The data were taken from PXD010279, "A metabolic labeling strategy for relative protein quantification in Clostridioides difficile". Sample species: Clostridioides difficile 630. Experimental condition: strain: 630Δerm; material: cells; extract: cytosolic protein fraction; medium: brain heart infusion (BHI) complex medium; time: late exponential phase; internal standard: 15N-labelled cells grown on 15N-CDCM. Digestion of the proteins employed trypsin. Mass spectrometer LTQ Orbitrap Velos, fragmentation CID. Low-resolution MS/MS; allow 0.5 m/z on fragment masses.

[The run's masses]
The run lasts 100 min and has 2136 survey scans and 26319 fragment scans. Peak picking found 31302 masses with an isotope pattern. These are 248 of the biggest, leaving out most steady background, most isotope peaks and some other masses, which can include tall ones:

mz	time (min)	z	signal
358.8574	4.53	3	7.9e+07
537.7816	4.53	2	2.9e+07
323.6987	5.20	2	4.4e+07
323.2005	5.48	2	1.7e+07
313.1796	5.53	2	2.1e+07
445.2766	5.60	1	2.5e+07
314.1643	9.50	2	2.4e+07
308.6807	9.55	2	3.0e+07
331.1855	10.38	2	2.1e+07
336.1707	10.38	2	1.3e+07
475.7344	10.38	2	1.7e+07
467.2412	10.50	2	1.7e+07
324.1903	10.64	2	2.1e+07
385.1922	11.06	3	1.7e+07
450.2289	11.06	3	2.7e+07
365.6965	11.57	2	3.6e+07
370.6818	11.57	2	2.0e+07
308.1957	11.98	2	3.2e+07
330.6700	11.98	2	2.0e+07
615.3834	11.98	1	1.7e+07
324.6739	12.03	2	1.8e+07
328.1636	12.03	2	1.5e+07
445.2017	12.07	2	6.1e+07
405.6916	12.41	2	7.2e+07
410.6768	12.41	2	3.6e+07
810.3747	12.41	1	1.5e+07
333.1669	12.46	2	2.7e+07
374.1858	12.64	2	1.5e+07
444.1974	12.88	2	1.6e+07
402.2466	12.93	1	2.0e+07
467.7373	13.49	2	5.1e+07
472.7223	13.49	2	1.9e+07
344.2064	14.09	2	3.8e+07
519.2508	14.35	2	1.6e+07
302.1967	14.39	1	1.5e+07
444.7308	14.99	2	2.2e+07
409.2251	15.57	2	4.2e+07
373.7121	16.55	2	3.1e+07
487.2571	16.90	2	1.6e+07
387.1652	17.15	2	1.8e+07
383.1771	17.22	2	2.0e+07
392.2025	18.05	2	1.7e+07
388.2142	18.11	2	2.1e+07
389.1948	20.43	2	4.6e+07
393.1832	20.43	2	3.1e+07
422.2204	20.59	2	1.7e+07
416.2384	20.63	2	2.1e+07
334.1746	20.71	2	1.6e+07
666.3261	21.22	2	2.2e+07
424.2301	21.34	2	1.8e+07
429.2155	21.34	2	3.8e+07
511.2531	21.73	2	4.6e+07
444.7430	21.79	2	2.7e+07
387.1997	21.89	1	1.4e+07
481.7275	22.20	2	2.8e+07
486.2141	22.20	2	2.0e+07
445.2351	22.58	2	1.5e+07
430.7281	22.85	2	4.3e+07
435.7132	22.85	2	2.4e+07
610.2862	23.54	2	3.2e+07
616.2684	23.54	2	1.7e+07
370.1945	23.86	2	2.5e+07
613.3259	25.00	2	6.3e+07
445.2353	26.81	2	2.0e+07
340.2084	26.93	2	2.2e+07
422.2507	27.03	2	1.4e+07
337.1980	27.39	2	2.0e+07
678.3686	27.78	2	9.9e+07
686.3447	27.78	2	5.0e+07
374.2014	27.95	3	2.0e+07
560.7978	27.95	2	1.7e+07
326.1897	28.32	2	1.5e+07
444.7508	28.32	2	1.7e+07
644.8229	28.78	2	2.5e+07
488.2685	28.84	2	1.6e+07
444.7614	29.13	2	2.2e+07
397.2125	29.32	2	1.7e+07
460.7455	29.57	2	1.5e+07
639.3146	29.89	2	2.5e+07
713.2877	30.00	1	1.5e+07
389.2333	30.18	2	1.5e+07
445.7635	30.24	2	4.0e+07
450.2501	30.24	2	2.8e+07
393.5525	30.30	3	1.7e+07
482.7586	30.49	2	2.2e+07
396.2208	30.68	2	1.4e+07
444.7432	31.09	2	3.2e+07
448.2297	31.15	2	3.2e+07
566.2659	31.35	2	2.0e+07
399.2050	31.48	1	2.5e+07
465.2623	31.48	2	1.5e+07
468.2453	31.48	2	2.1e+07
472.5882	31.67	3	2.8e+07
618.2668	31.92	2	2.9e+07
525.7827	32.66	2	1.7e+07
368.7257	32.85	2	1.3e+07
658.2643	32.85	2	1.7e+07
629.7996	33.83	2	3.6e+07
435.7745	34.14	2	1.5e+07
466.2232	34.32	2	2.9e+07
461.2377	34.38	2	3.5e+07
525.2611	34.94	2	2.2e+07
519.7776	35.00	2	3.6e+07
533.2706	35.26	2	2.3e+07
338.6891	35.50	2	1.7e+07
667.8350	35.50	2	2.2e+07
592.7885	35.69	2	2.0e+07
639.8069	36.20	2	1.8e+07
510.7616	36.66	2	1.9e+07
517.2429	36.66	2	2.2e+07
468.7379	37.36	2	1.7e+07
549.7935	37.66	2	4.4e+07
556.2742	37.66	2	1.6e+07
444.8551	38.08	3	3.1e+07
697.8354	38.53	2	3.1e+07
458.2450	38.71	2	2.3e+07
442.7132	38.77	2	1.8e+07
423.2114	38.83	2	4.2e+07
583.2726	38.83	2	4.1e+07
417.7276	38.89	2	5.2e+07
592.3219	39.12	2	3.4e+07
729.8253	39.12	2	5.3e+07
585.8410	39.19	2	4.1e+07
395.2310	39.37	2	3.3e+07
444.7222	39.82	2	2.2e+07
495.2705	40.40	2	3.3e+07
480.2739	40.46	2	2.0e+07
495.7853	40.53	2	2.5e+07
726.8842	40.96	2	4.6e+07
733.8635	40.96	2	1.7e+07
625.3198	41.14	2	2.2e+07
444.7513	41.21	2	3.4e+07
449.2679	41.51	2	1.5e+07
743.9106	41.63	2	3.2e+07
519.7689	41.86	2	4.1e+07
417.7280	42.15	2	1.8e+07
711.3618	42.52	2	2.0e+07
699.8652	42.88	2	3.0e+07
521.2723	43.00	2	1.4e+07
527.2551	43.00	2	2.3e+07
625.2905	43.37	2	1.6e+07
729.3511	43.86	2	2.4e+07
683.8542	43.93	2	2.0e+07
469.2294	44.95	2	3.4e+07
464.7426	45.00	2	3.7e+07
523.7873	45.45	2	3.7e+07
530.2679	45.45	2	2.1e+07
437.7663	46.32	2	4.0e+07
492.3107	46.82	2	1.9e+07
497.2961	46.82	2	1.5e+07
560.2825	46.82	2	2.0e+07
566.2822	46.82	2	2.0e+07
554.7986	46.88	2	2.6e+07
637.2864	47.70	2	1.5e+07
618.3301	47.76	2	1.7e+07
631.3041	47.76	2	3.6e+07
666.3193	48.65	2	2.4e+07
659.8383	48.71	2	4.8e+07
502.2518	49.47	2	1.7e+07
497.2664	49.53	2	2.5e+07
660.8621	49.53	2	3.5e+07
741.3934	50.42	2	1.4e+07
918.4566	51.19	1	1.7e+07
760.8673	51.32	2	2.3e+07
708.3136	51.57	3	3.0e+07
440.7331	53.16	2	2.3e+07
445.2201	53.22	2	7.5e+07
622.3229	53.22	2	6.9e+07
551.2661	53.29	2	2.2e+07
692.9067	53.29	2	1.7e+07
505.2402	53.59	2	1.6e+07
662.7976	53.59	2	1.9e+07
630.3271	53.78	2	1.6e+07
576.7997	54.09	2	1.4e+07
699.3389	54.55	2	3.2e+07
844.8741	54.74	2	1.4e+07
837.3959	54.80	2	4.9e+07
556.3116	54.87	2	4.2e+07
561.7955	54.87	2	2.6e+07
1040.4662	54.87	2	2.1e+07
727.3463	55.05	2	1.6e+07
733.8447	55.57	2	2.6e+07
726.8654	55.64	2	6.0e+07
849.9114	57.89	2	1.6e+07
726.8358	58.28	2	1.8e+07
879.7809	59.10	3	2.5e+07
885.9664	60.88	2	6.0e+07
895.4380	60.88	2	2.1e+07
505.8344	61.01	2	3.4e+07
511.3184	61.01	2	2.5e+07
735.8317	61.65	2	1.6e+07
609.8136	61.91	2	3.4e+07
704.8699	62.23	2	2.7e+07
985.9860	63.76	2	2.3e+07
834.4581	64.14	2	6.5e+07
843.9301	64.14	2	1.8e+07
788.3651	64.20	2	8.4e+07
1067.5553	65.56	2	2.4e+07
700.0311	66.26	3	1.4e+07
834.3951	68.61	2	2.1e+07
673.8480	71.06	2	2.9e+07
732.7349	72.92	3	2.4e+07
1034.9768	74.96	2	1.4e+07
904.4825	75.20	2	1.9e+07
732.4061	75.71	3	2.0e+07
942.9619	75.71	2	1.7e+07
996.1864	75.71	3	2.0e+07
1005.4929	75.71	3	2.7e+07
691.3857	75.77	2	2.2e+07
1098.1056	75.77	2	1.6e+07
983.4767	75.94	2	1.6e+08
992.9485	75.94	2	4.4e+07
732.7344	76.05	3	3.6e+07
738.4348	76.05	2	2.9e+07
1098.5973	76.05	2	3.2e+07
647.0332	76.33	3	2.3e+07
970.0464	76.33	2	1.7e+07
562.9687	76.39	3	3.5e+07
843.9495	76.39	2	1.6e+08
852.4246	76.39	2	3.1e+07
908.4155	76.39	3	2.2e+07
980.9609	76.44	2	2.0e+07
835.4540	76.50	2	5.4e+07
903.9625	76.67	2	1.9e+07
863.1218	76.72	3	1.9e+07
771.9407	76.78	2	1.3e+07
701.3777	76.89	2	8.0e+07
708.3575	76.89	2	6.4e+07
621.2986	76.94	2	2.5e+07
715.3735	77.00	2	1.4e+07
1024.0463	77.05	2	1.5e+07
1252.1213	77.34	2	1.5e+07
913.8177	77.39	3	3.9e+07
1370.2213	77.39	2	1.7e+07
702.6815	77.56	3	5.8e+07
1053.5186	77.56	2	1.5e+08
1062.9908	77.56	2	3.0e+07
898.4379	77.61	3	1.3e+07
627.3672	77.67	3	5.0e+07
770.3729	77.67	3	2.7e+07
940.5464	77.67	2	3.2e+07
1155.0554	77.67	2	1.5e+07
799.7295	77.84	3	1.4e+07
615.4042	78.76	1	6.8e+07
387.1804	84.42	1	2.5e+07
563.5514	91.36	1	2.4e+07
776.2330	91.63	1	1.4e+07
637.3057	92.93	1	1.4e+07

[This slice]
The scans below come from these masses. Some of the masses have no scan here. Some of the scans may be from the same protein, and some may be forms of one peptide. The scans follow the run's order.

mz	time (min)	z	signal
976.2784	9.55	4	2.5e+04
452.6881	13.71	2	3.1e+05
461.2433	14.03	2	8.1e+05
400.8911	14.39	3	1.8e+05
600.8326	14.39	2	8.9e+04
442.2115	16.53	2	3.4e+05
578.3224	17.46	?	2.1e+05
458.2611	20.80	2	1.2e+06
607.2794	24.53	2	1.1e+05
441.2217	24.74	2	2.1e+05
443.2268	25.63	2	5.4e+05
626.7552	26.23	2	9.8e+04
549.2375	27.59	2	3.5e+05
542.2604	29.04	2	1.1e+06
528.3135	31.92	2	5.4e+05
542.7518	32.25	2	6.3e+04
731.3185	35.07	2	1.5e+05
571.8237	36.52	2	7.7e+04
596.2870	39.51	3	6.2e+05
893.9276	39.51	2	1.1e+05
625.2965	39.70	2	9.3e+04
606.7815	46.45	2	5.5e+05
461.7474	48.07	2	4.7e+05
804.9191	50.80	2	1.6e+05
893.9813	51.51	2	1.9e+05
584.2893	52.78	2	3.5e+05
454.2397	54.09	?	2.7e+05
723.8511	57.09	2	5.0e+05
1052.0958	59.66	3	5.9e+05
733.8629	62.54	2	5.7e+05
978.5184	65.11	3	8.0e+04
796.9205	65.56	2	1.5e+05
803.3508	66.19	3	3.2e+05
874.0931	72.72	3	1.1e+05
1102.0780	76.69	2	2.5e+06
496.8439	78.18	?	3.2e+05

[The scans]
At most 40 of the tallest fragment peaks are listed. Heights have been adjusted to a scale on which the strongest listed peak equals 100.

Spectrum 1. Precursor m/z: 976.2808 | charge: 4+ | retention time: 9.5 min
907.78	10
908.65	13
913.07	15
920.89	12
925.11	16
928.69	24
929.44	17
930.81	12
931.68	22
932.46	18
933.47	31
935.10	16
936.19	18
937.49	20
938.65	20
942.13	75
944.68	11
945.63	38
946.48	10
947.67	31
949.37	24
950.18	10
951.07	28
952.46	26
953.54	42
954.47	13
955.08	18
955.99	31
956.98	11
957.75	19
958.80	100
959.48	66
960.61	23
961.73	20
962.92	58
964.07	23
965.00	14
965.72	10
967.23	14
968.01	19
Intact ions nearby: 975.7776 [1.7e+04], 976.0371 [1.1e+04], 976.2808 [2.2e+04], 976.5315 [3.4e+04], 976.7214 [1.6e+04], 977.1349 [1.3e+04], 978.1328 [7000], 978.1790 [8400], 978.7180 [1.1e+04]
Peak assignments: none made
Top hit: unidentified

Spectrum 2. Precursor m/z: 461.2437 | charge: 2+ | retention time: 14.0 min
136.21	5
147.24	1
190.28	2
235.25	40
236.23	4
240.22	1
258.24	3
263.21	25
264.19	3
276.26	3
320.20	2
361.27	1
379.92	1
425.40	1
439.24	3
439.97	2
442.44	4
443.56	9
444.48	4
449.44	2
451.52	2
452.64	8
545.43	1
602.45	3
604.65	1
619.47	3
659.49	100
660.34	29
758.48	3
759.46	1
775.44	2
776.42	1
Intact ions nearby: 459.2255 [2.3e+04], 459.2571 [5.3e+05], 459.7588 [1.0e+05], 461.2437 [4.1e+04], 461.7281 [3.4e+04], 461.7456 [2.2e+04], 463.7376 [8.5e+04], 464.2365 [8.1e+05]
Peak assignments: y6 602.45, y7 +G 659.49, b2 +YV 263.21, b3 +G 320.20, b8 775.44, y2-NH3 258.24, a2 235.25, a7 619.47, precursor-H2O(2+) 452.64, y7 M+1 660.34, b8 M+1 776.42
Top hit: YVGGGNVQK (99%)

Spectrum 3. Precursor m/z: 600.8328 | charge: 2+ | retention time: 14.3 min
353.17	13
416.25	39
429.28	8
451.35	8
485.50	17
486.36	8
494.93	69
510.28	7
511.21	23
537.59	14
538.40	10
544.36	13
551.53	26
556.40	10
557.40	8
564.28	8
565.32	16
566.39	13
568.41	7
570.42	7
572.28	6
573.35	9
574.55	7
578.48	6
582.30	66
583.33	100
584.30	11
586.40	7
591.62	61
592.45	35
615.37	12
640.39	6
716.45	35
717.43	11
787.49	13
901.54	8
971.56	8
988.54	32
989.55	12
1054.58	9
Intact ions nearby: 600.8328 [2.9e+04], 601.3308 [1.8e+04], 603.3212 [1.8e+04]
Peak assignments: y4 416.25, y5 +K 544.36, y6 +A 615.37, y7 +T 716.45, y8 +A 787.49, y9 +N 901.54, y9(2+) 451.35, y10 +S 988.54, y10(2+) 494.93, y11(2+) +L 551.53, b6 586.40, b11 1054.58, y10-NH3 971.56, b6-H2O 568.41, b7-NH3 640.39, precursor-H2O(2+) 591.62, y7 M+1 717.43, y10 M+1 989.55
Top hit: VLSNATAKPGDK (99%)

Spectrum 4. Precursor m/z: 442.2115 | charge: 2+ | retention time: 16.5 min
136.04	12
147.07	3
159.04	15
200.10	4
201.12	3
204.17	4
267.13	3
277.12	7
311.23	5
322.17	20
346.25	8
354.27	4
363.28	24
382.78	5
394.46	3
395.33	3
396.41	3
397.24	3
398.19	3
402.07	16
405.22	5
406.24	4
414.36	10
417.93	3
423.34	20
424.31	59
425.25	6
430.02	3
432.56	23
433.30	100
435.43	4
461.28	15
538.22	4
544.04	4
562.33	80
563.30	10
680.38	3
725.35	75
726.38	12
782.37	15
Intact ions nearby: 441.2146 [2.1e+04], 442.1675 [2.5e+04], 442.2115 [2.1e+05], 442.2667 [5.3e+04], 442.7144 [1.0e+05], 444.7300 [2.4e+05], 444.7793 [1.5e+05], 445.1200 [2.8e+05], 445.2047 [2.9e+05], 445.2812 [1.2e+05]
Peak assignments: y1 +K 147.07, y2 +G 204.17, y4 +AA 346.25, y5 +D 461.28, y6 +T 562.33, y7 +Y 725.35, y7(2+) 363.28, y8 +G 782.37, b2 +TG 159.04, b3 +Y 322.17, b4 +T 423.34, b5 +D 538.22, b7 +AA 680.38, b4-H2O 405.22, precursor-H2O(2+) 433.30, imm Y 136.04, y6 M+1 563.30, y7 M+1 726.38
Top hit: TGYTDAAGK (99%)

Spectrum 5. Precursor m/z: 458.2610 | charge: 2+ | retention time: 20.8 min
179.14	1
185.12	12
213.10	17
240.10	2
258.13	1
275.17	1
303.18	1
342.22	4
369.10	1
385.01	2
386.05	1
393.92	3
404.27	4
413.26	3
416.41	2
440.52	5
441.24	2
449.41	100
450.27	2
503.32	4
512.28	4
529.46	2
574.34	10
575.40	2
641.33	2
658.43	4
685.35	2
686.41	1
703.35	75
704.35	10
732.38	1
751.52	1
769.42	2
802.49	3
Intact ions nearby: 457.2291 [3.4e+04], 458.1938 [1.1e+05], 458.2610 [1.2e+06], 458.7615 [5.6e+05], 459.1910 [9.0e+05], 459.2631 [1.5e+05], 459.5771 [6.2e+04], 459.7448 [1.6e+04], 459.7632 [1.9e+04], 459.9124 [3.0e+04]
Peak assignments: y2 +QK 275.17, y3 +E 404.27, y4 +V 503.32, y5 +A 574.34, y6 +E 703.35, y7 +V 802.49, b2 +IV 213.10, b3 +E 342.22, b4 +A 413.26, b5 +V 512.28, b6 +E 641.33, b7 +Q 769.42, a2 185.12, precursor-H2O(2+) 449.41, y5 M+1 575.40, y6 M+1 704.35
Top hit: IVEAVEQK (99%)

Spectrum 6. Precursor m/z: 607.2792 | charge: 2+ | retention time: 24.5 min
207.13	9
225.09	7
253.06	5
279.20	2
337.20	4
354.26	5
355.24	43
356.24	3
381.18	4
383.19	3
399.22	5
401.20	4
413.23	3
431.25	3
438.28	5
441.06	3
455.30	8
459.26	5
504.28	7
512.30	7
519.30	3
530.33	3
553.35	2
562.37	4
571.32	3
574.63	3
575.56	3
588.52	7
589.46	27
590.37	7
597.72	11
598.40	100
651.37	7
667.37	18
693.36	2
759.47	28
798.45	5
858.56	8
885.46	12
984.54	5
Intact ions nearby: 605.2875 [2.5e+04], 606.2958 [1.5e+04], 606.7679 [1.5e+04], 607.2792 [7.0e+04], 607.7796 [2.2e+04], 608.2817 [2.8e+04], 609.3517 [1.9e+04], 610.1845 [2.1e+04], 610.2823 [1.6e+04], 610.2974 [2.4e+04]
Peak assignments: y4 504.28, y5 +Y 667.37, y6 +M 798.45, y7 +S 885.46, y8 +V 984.54, b4-NH3 399.22, b5-NH3 530.33, b6-NH3 693.36, a5 519.30, precursor-H2O(2+) 598.40
Top hit: QTVSMYENNK (99%)

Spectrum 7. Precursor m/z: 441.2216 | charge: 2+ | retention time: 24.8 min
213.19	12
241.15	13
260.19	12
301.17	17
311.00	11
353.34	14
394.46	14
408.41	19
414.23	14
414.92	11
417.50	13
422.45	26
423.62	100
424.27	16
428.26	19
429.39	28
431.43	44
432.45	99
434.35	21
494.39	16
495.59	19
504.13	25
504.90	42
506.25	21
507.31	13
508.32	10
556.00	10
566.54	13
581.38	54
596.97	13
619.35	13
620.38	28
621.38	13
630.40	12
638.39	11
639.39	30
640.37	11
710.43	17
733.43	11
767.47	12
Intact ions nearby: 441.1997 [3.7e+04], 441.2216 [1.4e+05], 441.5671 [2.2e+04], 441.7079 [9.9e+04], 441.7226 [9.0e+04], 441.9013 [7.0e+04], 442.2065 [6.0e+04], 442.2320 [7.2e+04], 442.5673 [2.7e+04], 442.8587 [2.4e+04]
Peak assignments: y4 494.39, y5 +S 581.38, y6 +E 710.43, y7 +G 767.47, b3 +NGE 301.17, b6-NH3 619.35, precursor-H2O(2+) 432.45
Top hit: NGESFTVK (98%)

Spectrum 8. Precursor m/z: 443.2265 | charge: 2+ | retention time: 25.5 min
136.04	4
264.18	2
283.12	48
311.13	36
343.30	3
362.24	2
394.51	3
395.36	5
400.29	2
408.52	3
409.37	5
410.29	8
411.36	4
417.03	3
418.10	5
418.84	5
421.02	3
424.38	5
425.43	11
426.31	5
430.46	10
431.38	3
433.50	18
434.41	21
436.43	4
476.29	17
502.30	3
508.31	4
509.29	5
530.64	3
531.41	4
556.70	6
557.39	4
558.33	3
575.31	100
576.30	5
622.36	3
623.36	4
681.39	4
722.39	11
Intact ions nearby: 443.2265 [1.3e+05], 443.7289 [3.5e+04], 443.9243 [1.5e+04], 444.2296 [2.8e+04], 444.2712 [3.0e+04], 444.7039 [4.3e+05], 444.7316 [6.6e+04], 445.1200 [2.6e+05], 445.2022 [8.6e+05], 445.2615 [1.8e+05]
Peak assignments: y3 +TNK 362.24, y4 +N 476.29, y5 +V 575.31, y6 +F 722.39, b2 +YF 311.13, b3 +V 410.29, y5-H2O 557.39, a2 283.12, precursor-H2O(2+) 434.41, y5 M+1 576.30
Top hit: YFVNTNK (99%)

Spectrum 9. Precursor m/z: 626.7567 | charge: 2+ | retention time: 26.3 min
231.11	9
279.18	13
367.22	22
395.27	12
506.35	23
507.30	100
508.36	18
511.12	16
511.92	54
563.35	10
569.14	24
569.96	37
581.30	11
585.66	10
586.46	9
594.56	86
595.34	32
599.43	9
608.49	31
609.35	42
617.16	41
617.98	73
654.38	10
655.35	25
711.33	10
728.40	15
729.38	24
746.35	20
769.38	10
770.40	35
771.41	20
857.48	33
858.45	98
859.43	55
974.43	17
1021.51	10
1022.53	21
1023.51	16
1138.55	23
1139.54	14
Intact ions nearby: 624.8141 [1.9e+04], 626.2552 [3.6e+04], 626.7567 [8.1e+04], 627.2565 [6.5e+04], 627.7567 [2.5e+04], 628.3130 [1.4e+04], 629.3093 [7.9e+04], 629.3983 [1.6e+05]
Peak assignments: none made
Top hit: unassigned

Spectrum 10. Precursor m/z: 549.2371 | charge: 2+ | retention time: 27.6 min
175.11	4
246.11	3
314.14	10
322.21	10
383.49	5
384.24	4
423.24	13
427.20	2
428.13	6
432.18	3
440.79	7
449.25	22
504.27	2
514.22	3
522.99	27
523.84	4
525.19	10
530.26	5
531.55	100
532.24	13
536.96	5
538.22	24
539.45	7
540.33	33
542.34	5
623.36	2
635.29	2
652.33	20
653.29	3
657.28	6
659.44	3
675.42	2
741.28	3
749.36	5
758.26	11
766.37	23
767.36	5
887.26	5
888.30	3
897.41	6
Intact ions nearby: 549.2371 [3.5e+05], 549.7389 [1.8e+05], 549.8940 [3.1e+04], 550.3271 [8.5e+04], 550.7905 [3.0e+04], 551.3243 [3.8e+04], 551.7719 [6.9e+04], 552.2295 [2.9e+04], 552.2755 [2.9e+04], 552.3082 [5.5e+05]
Peak assignments: y1 +R 175.11, y2 +F 322.21, y3 +T 423.24, y4 +D 538.22, y5 +N 652.33, y6 +N 766.37, y7 +M 897.41, y7(2+) 449.25, y5-NH3 635.29, y6-NH3 749.36, b3-H2O 314.14, b4-H2O 428.13, b5-H2O 542.34, b6-H2O 657.28, b7-H2O 758.26, a5 532.24, precursor-H2O(2+) 540.33, y5 M+1 653.29, y6 M+1 767.36
Top hit: EAMNNDTFR (99%)

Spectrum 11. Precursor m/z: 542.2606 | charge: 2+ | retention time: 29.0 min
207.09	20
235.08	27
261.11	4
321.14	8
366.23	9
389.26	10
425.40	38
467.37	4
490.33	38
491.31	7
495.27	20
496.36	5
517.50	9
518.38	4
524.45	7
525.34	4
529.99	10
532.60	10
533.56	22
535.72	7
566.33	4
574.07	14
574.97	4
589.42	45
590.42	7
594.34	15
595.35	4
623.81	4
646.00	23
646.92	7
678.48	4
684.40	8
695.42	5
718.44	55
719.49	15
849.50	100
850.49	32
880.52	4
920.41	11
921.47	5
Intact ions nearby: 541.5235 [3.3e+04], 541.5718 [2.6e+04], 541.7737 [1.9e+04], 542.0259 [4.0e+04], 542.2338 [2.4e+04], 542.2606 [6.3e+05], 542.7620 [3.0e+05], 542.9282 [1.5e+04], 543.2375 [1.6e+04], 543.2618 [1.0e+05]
Peak assignments: y4 389.26, y5 +T 490.33, y6 +V 589.42, y7 +E 718.44, y8 +M 849.50, y8(2+) 425.40, b2 +YA 235.08, b3 +M 366.23, b4 +E 495.27, b5 +V 594.34, b6 +T 695.42, b8 +NA 880.52, a2 207.09, a4 467.37, a5 566.33, b9-NH3 or y9 920.41, precursor-H2O(2+) 533.56, y5 M+1 491.31, b4 M+1 496.36, y6 M+1 590.42, b5 M+1 595.35, y7 M+1 719.49, y8 M+1 850.49
Top hit: YAMEVTNAGK (99%)

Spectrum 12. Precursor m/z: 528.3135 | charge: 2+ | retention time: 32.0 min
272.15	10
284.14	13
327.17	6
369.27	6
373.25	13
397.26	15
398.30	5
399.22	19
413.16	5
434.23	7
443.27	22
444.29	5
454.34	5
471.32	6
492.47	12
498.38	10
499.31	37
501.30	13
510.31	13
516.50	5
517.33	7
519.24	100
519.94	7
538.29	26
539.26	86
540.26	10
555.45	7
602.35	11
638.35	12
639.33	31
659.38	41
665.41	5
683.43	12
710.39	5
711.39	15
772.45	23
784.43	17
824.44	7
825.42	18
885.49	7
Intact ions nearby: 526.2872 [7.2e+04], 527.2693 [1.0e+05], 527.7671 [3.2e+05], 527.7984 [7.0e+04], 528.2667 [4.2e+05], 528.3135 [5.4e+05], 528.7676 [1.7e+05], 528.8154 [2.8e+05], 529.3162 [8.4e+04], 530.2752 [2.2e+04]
Peak assignments: y2 +PR 272.15, y3 +T 373.25, y4 +A 444.29, y5 +G 501.30, y6 +T 602.35, y7 +G 659.38, y8 +I 772.45, y9 +I 885.49, y9(2+) 443.27, b3 +AVI 284.14, b4 +I 397.26, b5 +G 454.34, b6 +T 555.45, b8 +GA 683.43, b9 +T 784.43, y9-H2O(2+) 434.23, b8-H2O 665.41, a4 369.27, precursor-H2O(2+) 519.24, b4 M+1 398.30
Top hit: AVIIGTGATPR (99%)

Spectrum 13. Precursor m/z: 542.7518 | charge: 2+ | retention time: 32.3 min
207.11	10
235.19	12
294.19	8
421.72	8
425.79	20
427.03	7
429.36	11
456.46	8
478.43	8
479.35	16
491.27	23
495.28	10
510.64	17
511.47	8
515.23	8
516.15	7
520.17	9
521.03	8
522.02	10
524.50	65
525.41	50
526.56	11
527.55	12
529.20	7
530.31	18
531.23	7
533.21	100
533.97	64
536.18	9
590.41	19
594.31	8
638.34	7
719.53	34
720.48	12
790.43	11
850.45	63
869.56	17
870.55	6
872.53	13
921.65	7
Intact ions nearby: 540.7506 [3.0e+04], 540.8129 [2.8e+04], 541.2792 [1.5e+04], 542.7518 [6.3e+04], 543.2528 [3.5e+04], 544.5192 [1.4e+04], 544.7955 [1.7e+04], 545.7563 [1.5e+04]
Against scan 11, the neutral mass is about 0.98 Da heavier. Recurring here: that scan's b2, b4, b5 and y8(2+).
Peak assignments: y5 491.27, y6 +V 590.41, y7 +E 719.53, y8 +M 850.45, y8(2+) 425.79, y9 +A 921.65, b2 +YA 235.19, b4 +ME 495.28, b5 +V 594.31, a2 207.11, y7 M+1 720.48
Top hit: YAMEVTN(+0.98)AGK (95%)

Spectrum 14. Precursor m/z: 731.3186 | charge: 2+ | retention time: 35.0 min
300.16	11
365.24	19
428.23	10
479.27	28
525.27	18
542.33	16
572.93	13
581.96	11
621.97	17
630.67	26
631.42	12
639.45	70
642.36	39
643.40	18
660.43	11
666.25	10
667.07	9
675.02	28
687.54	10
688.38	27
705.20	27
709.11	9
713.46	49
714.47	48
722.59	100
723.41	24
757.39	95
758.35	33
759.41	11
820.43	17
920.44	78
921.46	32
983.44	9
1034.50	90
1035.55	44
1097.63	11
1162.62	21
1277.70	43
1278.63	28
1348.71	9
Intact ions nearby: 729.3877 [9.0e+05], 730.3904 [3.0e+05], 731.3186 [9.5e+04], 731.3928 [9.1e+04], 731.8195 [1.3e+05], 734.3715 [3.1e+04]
Peak assignments: y3 +SMK 365.24, y4 +N 479.27, y5 +Y 642.36, y6 +D 757.39, y7 +Y 920.44, y8 +N 1034.50, y9 +Q 1162.62, y9(2+) 581.96, y10 +D 1277.70, y10(2+) 639.45, y11 +A 1348.71, y11(2+) 675.02, b3 +IAD 300.16, b4 +Q 428.23, b5 +N 542.33, b7 +YD 820.43, b8 +Y 983.44, b9 +N 1097.63, y9-H2O(2+) 572.93, b5-NH3 525.27, b6-NH3 688.38, precursor-H2O(2+) 722.59, y5 M+1 643.40, y6 M+1 758.35, y7 M+1 921.46, y8 M+1 1035.55, y10 M+1 1278.63
Top hit: IADQNYDYNSMK (99%)

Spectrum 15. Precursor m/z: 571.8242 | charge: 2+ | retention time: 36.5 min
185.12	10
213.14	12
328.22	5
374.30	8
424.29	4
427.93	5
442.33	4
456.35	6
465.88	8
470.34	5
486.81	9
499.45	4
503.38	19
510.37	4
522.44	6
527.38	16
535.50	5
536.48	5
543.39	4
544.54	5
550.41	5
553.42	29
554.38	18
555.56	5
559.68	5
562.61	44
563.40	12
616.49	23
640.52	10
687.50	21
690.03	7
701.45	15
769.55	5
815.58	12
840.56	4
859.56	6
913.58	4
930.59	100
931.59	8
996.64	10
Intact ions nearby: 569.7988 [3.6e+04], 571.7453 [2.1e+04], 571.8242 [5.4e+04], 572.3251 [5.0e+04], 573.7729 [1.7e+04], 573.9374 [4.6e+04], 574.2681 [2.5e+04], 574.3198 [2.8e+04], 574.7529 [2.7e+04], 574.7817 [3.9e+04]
Peak assignments: y4 374.30, y5 +E 503.38, y6 +I 616.49, y7 +A 687.50, y8 +Q 815.58, y9 +D 930.59, y9(2+) 465.88, y10(2+) +I 522.44, b2 +VI 213.14, b3 +D 328.22, b4 +Q 456.35, b5 +A 527.38, b6 +I 640.52, b7 +E 769.55, b8 +A 840.56, b10 +GV 996.64, y9-NH3 913.58, b5-NH3 510.37, a2 185.12, a5 499.45, precursor-H2O(2+) 562.61, y9 M+1 931.59
Top hit: VIDQAIEAGVK (99%)

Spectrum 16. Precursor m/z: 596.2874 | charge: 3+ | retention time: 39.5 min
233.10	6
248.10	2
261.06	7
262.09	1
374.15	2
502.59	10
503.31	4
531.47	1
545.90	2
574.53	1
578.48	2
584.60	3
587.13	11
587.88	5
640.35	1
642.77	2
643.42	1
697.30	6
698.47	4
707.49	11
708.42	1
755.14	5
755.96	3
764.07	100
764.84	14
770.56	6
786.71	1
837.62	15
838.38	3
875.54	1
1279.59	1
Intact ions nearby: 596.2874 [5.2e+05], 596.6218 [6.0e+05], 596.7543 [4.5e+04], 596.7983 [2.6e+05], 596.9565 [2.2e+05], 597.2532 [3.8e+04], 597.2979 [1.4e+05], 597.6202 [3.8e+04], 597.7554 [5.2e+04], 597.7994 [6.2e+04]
Peak assignments: y2 +TK 248.10, y6 697.30, y12(2+) 707.49, y13(2+) +L 764.07, y14(2+) +F 837.62, b2 +IF 261.06, b3 +L 374.15, b4 +E 503.31, b9(2+) 545.90, b13(2+) 770.56, a2 233.10
Top hit: IFLEKDESQGNYDTK (99%)

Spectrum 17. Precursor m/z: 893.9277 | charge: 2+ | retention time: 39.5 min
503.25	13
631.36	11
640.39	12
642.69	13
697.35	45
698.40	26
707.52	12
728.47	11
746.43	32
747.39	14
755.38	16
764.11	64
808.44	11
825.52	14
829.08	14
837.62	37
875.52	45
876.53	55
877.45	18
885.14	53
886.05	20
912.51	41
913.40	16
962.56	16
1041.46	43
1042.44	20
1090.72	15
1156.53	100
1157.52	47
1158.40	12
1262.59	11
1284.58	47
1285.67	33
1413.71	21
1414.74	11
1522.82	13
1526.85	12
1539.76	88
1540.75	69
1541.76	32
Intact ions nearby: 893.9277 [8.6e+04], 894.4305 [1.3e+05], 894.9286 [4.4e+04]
The same neutral mass as scan 16, in a different charge state and at about the same time. The peaks in common include that scan's b4, y6, y12(2+), y13(2+) and y14(2+).
Peak assignments: y5 640.39, y6 +G 697.35, y7 +Q 825.52, y8 +S 912.51, y9 +E 1041.46, y10 +D 1156.53, y11 +K 1284.58, y12 +E 1413.71, y12(2+) 707.52, y13 +L 1526.85, y13(2+) 764.11, y14(2+) +F 837.62, b4 503.25, b5 +K 631.36, b6 +D 746.43, b7 +E 875.52, b8 +S 962.56, b9 +Q 1090.72, b13 1539.76, y7-NH3 808.44, b6-H2O 728.47, b13-NH3 1522.82, precursor-H2O(2+) 885.14, y6 M+1 698.40, b6 M+1 747.39, y8 M+1 913.40, y9 M+1 1042.44, y10 M+1 1157.52, y11 M+1 1285.67, y12 M+1 1414.74, b13 M+1 1540.75
Top hit: IFLEKDESQGNYDTK (99%)

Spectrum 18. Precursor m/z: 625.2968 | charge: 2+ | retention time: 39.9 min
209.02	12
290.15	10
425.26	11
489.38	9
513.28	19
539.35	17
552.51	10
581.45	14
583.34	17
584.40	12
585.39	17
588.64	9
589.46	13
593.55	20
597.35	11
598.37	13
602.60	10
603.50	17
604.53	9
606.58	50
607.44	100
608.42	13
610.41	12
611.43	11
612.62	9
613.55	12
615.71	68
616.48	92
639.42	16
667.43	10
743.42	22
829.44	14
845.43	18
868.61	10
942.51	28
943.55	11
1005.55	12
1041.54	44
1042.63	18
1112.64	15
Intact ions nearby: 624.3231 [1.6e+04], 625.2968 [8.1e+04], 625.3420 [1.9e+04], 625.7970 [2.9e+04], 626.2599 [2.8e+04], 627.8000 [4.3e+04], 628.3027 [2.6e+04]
Peak assignments: y5 583.34, y7 +MD 829.44, y8 +L 942.51, y9 +V 1041.54, y10 +A 1112.64, b2 +HA 209.02, b6 667.43, b3-H2O 290.15, a6 639.42, b10(2+) or b5 552.51, precursor-H2O(2+) 616.48, y8 M+1 943.55, y9 M+1 1042.63
Top hit: HAVLMDYESGK (99%)

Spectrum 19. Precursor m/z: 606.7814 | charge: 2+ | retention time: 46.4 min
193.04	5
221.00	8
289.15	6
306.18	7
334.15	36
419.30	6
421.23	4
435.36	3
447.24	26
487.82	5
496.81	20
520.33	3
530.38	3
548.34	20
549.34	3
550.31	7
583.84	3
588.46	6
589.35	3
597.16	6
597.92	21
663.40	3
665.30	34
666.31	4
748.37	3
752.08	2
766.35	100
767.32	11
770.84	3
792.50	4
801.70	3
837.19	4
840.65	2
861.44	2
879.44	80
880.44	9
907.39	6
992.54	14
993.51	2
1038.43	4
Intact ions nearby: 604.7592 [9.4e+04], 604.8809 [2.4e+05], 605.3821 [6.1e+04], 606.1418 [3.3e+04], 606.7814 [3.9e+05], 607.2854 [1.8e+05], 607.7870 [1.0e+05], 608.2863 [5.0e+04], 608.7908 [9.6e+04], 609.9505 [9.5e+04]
Peak assignments: y3 +DMR 421.23, y4 +E 550.31, y5 +D 665.30, y6 +T 766.35, y7 +I 879.44, y8 +I 992.54, y8(2+) 496.81, b2 +GY 221.00, b3 +I 334.15, b4 +I 447.24, b5 +T 548.34, b6 +D 663.40, b7 +E 792.50, b8 +D 907.39, b9 +M 1038.43, y2-NH3 289.15, y6-H2O 748.37, y7-H2O 861.44, y8-H2O(2+) 487.82, b5-H2O 530.38, a2 193.04, a4 419.30, a5 520.33, precursor-H2O(2+) 597.92, b5 M+1 549.34, y5 M+1 666.31, y6 M+1 767.32, y7 M+1 880.44, y8 M+1 993.51
Top hit: GYIITDEDMR (99%)

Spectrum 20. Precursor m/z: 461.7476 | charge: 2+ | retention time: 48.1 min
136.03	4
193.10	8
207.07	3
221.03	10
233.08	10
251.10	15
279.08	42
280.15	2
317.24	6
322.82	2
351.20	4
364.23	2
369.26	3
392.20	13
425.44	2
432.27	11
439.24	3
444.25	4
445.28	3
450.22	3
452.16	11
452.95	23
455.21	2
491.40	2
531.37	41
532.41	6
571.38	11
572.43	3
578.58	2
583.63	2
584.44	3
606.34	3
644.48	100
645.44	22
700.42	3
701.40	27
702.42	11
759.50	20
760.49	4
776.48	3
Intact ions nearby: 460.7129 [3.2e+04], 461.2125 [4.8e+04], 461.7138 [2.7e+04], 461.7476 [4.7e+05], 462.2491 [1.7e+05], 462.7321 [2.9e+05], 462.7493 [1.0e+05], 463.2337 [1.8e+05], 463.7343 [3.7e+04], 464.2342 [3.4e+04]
Peak assignments: y3 +GIK 317.24, y4 +D 432.27, y5 +V 531.37, y6 +I 644.48, y6(2+) 322.82, y7 +D 759.50, b2 +YD 279.08, b3 +I 392.20, b4 +V 491.40, b5 +D 606.34, b7 +GI 776.48, a2 251.10, a3 364.23, precursor-H2O(2+) 452.95, y5 M+1 532.41, y6 M+1 645.44, y7 M+1 760.49
Top hit: YDIVDGIK (99%)

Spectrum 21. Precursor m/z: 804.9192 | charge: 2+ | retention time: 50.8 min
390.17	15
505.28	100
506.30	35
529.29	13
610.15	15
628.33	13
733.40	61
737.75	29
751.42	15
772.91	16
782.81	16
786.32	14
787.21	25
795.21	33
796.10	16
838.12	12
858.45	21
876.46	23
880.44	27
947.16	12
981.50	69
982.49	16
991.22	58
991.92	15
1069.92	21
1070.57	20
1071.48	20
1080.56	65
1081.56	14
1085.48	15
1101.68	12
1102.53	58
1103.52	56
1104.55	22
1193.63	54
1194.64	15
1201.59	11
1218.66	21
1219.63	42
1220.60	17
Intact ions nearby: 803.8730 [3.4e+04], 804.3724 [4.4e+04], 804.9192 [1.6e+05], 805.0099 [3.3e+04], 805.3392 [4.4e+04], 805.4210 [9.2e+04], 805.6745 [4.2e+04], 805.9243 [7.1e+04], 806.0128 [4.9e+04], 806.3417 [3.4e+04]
Peak assignments: y3 +NEK 390.17, y6 +PFV 733.40, y7 +M(+15.99) 880.44, y8 +T 981.50, y9 +V 1080.56, y10 +I 1193.63, b6 529.29, b7 +V 628.33, b9 +TM(+15.99) 876.46, b12 +PFV 1219.63, b9-H2O 858.45, b11-H2O 1102.53, b12-H2O 1201.59, y8 M+1 982.49, y9 M+1 1081.56, y10 M+1 1194.64, b12 M+1 1220.60
Top hit: TSGGIIVTM(+15.99)PFVNEK (90%)

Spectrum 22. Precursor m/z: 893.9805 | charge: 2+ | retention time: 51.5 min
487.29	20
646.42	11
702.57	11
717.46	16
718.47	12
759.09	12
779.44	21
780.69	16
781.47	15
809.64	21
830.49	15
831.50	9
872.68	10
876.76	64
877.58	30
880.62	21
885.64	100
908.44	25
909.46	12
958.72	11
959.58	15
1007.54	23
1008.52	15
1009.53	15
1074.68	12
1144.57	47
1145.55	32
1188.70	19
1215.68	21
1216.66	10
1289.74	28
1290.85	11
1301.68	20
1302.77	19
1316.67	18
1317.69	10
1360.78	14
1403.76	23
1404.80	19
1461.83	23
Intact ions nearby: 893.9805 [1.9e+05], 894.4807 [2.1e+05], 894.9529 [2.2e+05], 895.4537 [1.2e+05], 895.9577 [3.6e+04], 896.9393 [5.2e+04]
Peak assignments: y6 646.42, y7 +A 717.46, y8 +I 830.49, y10 +GA 958.72, y8 M+1 831.50
Top hit: QVVTATNDGAIASIVAEK (90%)

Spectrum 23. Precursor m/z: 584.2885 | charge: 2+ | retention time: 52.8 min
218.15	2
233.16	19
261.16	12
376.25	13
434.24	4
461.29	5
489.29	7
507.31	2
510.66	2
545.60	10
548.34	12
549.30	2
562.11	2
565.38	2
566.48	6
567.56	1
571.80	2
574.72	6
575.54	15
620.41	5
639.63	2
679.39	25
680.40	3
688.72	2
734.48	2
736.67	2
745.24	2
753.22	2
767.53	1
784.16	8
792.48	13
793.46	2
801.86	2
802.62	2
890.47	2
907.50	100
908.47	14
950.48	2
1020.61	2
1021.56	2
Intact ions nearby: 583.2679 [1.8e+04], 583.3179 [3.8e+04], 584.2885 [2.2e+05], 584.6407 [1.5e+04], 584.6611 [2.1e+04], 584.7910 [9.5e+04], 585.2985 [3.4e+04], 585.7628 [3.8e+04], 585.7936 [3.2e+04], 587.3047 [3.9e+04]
Peak assignments: y2 +AK 218.15, y4 +SE 434.24, y5 +N 548.34, y6 +M 679.39, y7 +L 792.48, y8 +D 907.50, y9 +I 1020.61, b2 +FI 261.16, b3 +D 376.25, b4 +L 489.29, b5 +M 620.41, b6 +N 734.48, b8 +SE 950.48, b9 +A 1021.56, y8-NH3 890.47, a2 233.16, a4 461.29, precursor-H2O(2+) 575.54, y5 M+1 549.30, y6 M+1 680.40, y8 M+1 908.47
Top hit: FIDLMNSEAK (99%)

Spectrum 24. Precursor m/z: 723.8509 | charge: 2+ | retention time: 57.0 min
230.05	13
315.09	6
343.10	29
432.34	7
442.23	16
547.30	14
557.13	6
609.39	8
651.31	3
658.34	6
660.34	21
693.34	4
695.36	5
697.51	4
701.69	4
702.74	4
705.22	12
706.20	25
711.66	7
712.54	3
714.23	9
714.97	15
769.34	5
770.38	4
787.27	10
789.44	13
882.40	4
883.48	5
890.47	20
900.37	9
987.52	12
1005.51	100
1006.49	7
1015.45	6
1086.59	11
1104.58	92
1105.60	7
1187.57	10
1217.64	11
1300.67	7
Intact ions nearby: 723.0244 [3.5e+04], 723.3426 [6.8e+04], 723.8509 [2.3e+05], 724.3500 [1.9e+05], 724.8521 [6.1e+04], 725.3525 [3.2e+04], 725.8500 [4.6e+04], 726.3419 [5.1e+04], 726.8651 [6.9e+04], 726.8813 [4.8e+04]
Peak assignments: y4 432.34, y5 +D 547.30, y6 +L 660.34, y7 +E 789.44, y8 +T 890.47, y9 +D 1005.51, y10 +V 1104.58, y11 +I 1217.64, y11(2+) 609.39, b2 +DN 230.05, b3 +I 343.10, b4 +V 442.23, b5 +D 557.13, b6 +T 658.34, b7 +E 787.27, b8 +L 900.37, b9 +D 1015.45, b11 +GD 1187.57, b12 +I 1300.67, y10-H2O 1086.59, b7-H2O 769.34, b8-H2O 882.40, b8-NH3 883.48, a3 315.09, y9-H2O or a9 987.52, precursor-H2O(2+) 714.97, y9 M+1 1006.49, y10 M+1 1105.60
Top hit: DNIVDTELDGDIK (99%)

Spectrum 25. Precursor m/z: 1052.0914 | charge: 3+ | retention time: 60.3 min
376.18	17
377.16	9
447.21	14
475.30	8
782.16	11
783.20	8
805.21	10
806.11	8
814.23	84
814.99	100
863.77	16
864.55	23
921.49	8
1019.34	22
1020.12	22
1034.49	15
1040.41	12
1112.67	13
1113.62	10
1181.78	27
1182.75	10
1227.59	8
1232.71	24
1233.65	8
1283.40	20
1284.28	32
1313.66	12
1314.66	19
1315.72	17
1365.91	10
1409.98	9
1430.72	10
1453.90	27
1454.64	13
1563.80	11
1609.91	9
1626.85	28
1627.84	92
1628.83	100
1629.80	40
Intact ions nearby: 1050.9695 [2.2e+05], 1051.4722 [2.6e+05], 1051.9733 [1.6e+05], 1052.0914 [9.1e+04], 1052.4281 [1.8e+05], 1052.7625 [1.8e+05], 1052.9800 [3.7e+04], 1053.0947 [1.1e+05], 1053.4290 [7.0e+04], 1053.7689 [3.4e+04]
Peak assignments: none made
Top hit: unassigned

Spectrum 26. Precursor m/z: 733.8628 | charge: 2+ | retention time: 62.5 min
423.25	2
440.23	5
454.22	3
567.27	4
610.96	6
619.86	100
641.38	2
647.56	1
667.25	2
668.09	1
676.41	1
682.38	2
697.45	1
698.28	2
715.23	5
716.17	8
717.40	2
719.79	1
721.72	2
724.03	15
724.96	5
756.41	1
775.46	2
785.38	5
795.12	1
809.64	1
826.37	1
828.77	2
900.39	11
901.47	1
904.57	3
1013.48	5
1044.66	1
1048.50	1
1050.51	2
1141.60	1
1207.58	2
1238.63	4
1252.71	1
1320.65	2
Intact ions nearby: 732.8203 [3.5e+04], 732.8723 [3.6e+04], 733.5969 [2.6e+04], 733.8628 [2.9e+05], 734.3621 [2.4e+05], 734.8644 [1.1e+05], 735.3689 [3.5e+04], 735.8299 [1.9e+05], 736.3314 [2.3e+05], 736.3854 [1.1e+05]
Peak assignments: y3 +YLK 423.25, y5 +SM 641.38, y7 +GS 785.38, y8 +D 900.39, y9 +I 1013.48, y11 +PQ 1238.63, y11(2+) 619.86, b4 454.22, b5 +I 567.27, b6 +D 682.38, b8 +GS 826.37, b12 1320.65, y11-H2O(2+) 610.96, y8 M+1 901.47
Top hit: DLPQIDGSSMYLK (99%)

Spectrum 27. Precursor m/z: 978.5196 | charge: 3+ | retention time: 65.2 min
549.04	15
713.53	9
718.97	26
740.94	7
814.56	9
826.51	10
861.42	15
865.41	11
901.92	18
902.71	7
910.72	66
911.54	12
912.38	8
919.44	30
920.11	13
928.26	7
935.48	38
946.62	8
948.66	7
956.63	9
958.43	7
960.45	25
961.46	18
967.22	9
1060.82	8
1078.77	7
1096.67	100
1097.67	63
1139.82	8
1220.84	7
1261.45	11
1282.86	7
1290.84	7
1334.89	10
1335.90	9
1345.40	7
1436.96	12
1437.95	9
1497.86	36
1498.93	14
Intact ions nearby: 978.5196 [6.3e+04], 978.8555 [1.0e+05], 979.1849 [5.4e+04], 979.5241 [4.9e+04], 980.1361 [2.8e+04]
Peak assignments: y7 713.53, y8 +T 814.56, y11 +PNA 1096.67, y11(2+) 549.04, y13 +SV 1282.86, y15 +PG 1436.96, y15(2+) 718.97, b12 1220.84, b13 +N 1334.89, b14 +Y 1497.86, b16(2+) +PG 826.51, b18(2+) +SV 919.44, b21(2+) +PNA 1060.82, b23(2+) +TG 1139.82, y11-H2O 1078.77, b18-H2O(2+) 910.72, y11 M+1 1097.67, b13 M+1 1335.90, y15 M+1 1437.95, b14 M+1 1498.93
Top hit: TGGQIVITHEIANYPGSVPNATGPSLIAR (90%)

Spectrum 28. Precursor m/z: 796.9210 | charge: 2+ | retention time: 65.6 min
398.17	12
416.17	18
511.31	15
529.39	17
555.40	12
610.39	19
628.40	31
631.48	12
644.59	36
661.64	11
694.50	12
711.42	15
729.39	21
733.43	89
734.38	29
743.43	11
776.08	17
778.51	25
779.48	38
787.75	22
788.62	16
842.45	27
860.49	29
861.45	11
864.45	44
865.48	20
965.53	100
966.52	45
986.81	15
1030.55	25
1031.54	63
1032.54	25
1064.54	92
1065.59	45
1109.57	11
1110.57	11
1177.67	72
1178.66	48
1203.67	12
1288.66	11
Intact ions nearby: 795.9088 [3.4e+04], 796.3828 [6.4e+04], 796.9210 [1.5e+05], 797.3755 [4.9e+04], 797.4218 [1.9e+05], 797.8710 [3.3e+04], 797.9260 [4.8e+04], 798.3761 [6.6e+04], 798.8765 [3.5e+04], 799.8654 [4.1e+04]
Compared with scan 21, this peptide measures about 16.00 Da lighter. The peaks in common include scan 21's b6, b7 and y6. Shifted by that mass: that scan's b9 to 860.49, b12 to 1203.67, y7 to 864.45, y8 to 965.53, y9 to 1064.54.
Peak assignments: y6 733.43, y7 +M 864.45, y8 +T 965.53, y9 +V 1064.54, y10 +I 1177.67, b5 416.17, b6 +I 529.39, b7 +V 628.40, b8 +T 729.39, b9 +M 860.49, b12 +PFV 1203.67, b5-H2O 398.17, b6-H2O 511.31, b7-H2O 610.39, b8-H2O 711.42, b9-H2O 842.45, precursor-H2O(2+) 787.75, y6 M+1 734.38, b9 M+1 861.45, y7 M+1 865.48, y8 M+1 966.52, y9 M+1 1065.59, y10 M+1 1178.66
Top hit: TSGGIIVTMPFVNEK (90%)

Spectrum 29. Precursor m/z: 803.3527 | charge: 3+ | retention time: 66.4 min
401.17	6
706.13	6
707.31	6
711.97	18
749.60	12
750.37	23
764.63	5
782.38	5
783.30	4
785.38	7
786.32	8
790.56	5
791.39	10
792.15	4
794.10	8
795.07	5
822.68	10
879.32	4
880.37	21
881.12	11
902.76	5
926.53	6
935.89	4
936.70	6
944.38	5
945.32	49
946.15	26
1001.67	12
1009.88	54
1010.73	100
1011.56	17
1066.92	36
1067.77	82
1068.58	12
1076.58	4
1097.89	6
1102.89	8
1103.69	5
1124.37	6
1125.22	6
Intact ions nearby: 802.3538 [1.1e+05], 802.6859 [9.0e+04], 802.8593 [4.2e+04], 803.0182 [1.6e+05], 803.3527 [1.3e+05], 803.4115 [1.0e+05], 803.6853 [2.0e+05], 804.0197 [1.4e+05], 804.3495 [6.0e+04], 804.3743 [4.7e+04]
Peak assignments: none made
Top hit: unassigned

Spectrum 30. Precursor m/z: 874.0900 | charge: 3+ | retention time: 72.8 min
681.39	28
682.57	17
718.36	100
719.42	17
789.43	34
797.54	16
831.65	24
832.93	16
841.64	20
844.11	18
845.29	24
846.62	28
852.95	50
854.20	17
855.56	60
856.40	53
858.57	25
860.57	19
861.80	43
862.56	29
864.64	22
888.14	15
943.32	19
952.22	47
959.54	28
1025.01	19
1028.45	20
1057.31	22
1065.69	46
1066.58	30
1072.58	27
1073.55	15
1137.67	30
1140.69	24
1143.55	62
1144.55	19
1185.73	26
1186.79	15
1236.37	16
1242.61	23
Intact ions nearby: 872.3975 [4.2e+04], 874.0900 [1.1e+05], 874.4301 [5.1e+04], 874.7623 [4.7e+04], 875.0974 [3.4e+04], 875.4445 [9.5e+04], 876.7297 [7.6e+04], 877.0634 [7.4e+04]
Peak assignments: y6 718.36, y8 +M(+15.99)Y 1028.45, y9 +D 1143.55, y10 +V 1242.61, y20(2+) 1140.69, b10 1065.69, b17(2+) 952.22, b19-H2O(2+) 1057.31, y6 M+1 719.42, b10 M+1 1066.58, y9 M+1 1144.55
Top hit: VIKPGDNIEVAELVDM(+15.99)YPMGEER (90%)

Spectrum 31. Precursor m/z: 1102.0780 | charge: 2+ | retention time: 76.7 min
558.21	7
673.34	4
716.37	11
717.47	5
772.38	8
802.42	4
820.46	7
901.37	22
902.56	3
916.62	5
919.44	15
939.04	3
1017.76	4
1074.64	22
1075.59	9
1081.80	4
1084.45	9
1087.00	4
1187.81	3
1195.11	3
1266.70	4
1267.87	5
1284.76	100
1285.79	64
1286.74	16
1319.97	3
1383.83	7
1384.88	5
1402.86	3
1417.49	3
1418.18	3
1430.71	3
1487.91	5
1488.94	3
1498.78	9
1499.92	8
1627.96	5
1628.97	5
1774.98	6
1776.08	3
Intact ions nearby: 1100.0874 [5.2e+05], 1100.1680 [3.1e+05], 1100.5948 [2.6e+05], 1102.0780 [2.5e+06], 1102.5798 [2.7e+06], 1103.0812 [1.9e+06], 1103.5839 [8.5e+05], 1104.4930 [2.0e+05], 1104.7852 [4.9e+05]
Peak assignments: y6 716.37, y8 +TV 916.62, y9 +T 1017.76, y10 +G 1074.64, y11 +I 1187.81, y12 +P 1284.76, y13 +V 1383.83, y14 +D 1498.78, y15 +E 1627.96, y16 +F 1774.98, b7 820.46, b8 +V 919.44, b14 1487.91, y12-H2O 1266.70, y12-NH3 1267.87, b5-H2O 558.21, b7-H2O 802.42, b8-H2O 901.37, y6 M+1 717.47, b8-H2O M+1 902.56, y10 M+1 1075.59, y12 M+1 1285.79, y13 M+1 1384.88, b14 M+1 1488.94, y14 M+1 1499.92, y15 M+1 1628.97, y16 M+1 1776.08
Top hit: ESIVFEDVPIGTTVGELIER (99%)

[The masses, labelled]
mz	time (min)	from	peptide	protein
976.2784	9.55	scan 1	unknown	-
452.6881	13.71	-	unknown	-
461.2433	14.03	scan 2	YVGGGNVQK	dacF1
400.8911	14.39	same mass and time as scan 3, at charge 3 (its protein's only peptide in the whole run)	VLSNATAKPGDK	selD (rests on one peptide)
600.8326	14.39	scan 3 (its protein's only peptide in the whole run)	VLSNATAKPGDK	selD (rests on one peptide)
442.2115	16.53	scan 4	TGYTDAAGK	dacF1
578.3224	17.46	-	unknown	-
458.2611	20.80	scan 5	IVEAVEQK	prdC
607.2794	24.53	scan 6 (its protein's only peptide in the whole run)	QTVSMYENNK	Transcriptional regulator, Phage-type (Q184B4) (rests on one peptide)
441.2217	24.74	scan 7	NGESFTVK	dacF1
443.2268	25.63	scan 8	YFVNTNK	dacF1
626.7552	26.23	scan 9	unknown	-
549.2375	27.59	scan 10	EAMNNDTFR	dacF1
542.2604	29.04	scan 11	YAMEVTNAGK	prdC
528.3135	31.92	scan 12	AVIIGTGATPR	trxB3
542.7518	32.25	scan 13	YAMEVTN(+0.98)AGK	prdC
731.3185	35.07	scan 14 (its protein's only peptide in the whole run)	IADQNYDYNSMK	DUF1002 domain-containing protein (Q18C18) (rests on one peptide)
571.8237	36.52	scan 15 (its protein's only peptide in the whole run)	VIDQAIEAGVK	CO-methylating acetyl-CoA synthase (Q189S5) (rests on one peptide)
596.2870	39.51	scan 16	IFLEKDESQGNYDTK	dacF1
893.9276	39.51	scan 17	IFLEKDESQGNYDTK	dacF1
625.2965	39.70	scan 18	HAVLMDYESGK	dacF1
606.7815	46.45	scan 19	GYIITDEDMR	trxB3
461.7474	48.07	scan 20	YDIVDGIK	dacF1
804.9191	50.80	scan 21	TSGGIIVTM(+15.99)PFVNEK	prdC
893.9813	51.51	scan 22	QVVTATNDGAIASIVAEK	trxB3
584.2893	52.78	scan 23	FIDLMNSEAK	dacF1
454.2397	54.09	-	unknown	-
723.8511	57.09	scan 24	DNIVDTELDGDIK	trxB3
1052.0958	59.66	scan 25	unknown	-
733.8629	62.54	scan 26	DLPQIDGSSMYLK	dacF1
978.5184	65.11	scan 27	TGGQIVITHEIANYPGSVPNATGPSLIAR	trxB3
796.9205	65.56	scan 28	TSGGIIVTMPFVNEK	prdC
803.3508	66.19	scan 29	unknown	-
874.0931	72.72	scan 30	VIKPGDNIEVAELVDM(+15.99)YPMGEER	prdC
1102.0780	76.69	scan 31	ESIVFEDVPIGTTVGELIER	prdC
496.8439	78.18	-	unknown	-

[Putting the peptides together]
- Scans 2, 4, 7, 8, 10, 16, 17, 18, 20, 23 and 26: 10 peptides of serine-type D-Ala-D-Ala carboxypeptidase (dacF1, Q182I4). These scans cover residues 37-47, 87-107, 128-146, 179-187, 208-214, 233-249 and 324-338 of its 429 residues.
- Scans 5, 11, 13, 21, 28, 30 and 31: 5 peptides of Electron transfer protein (prdC, Q17ZZ2). These scans cover residues 142-151, 170-192, 225-232, 251-270 and 301-315 of its 437 residues.
- Scans 12, 19, 22, 24 and 27: 5 peptides of Thioredoxin reductase (trxB3, Q185M7). These scans cover residues 38-66, 81-93, 106-116, 262-271 and 290-307 of its 315 residues.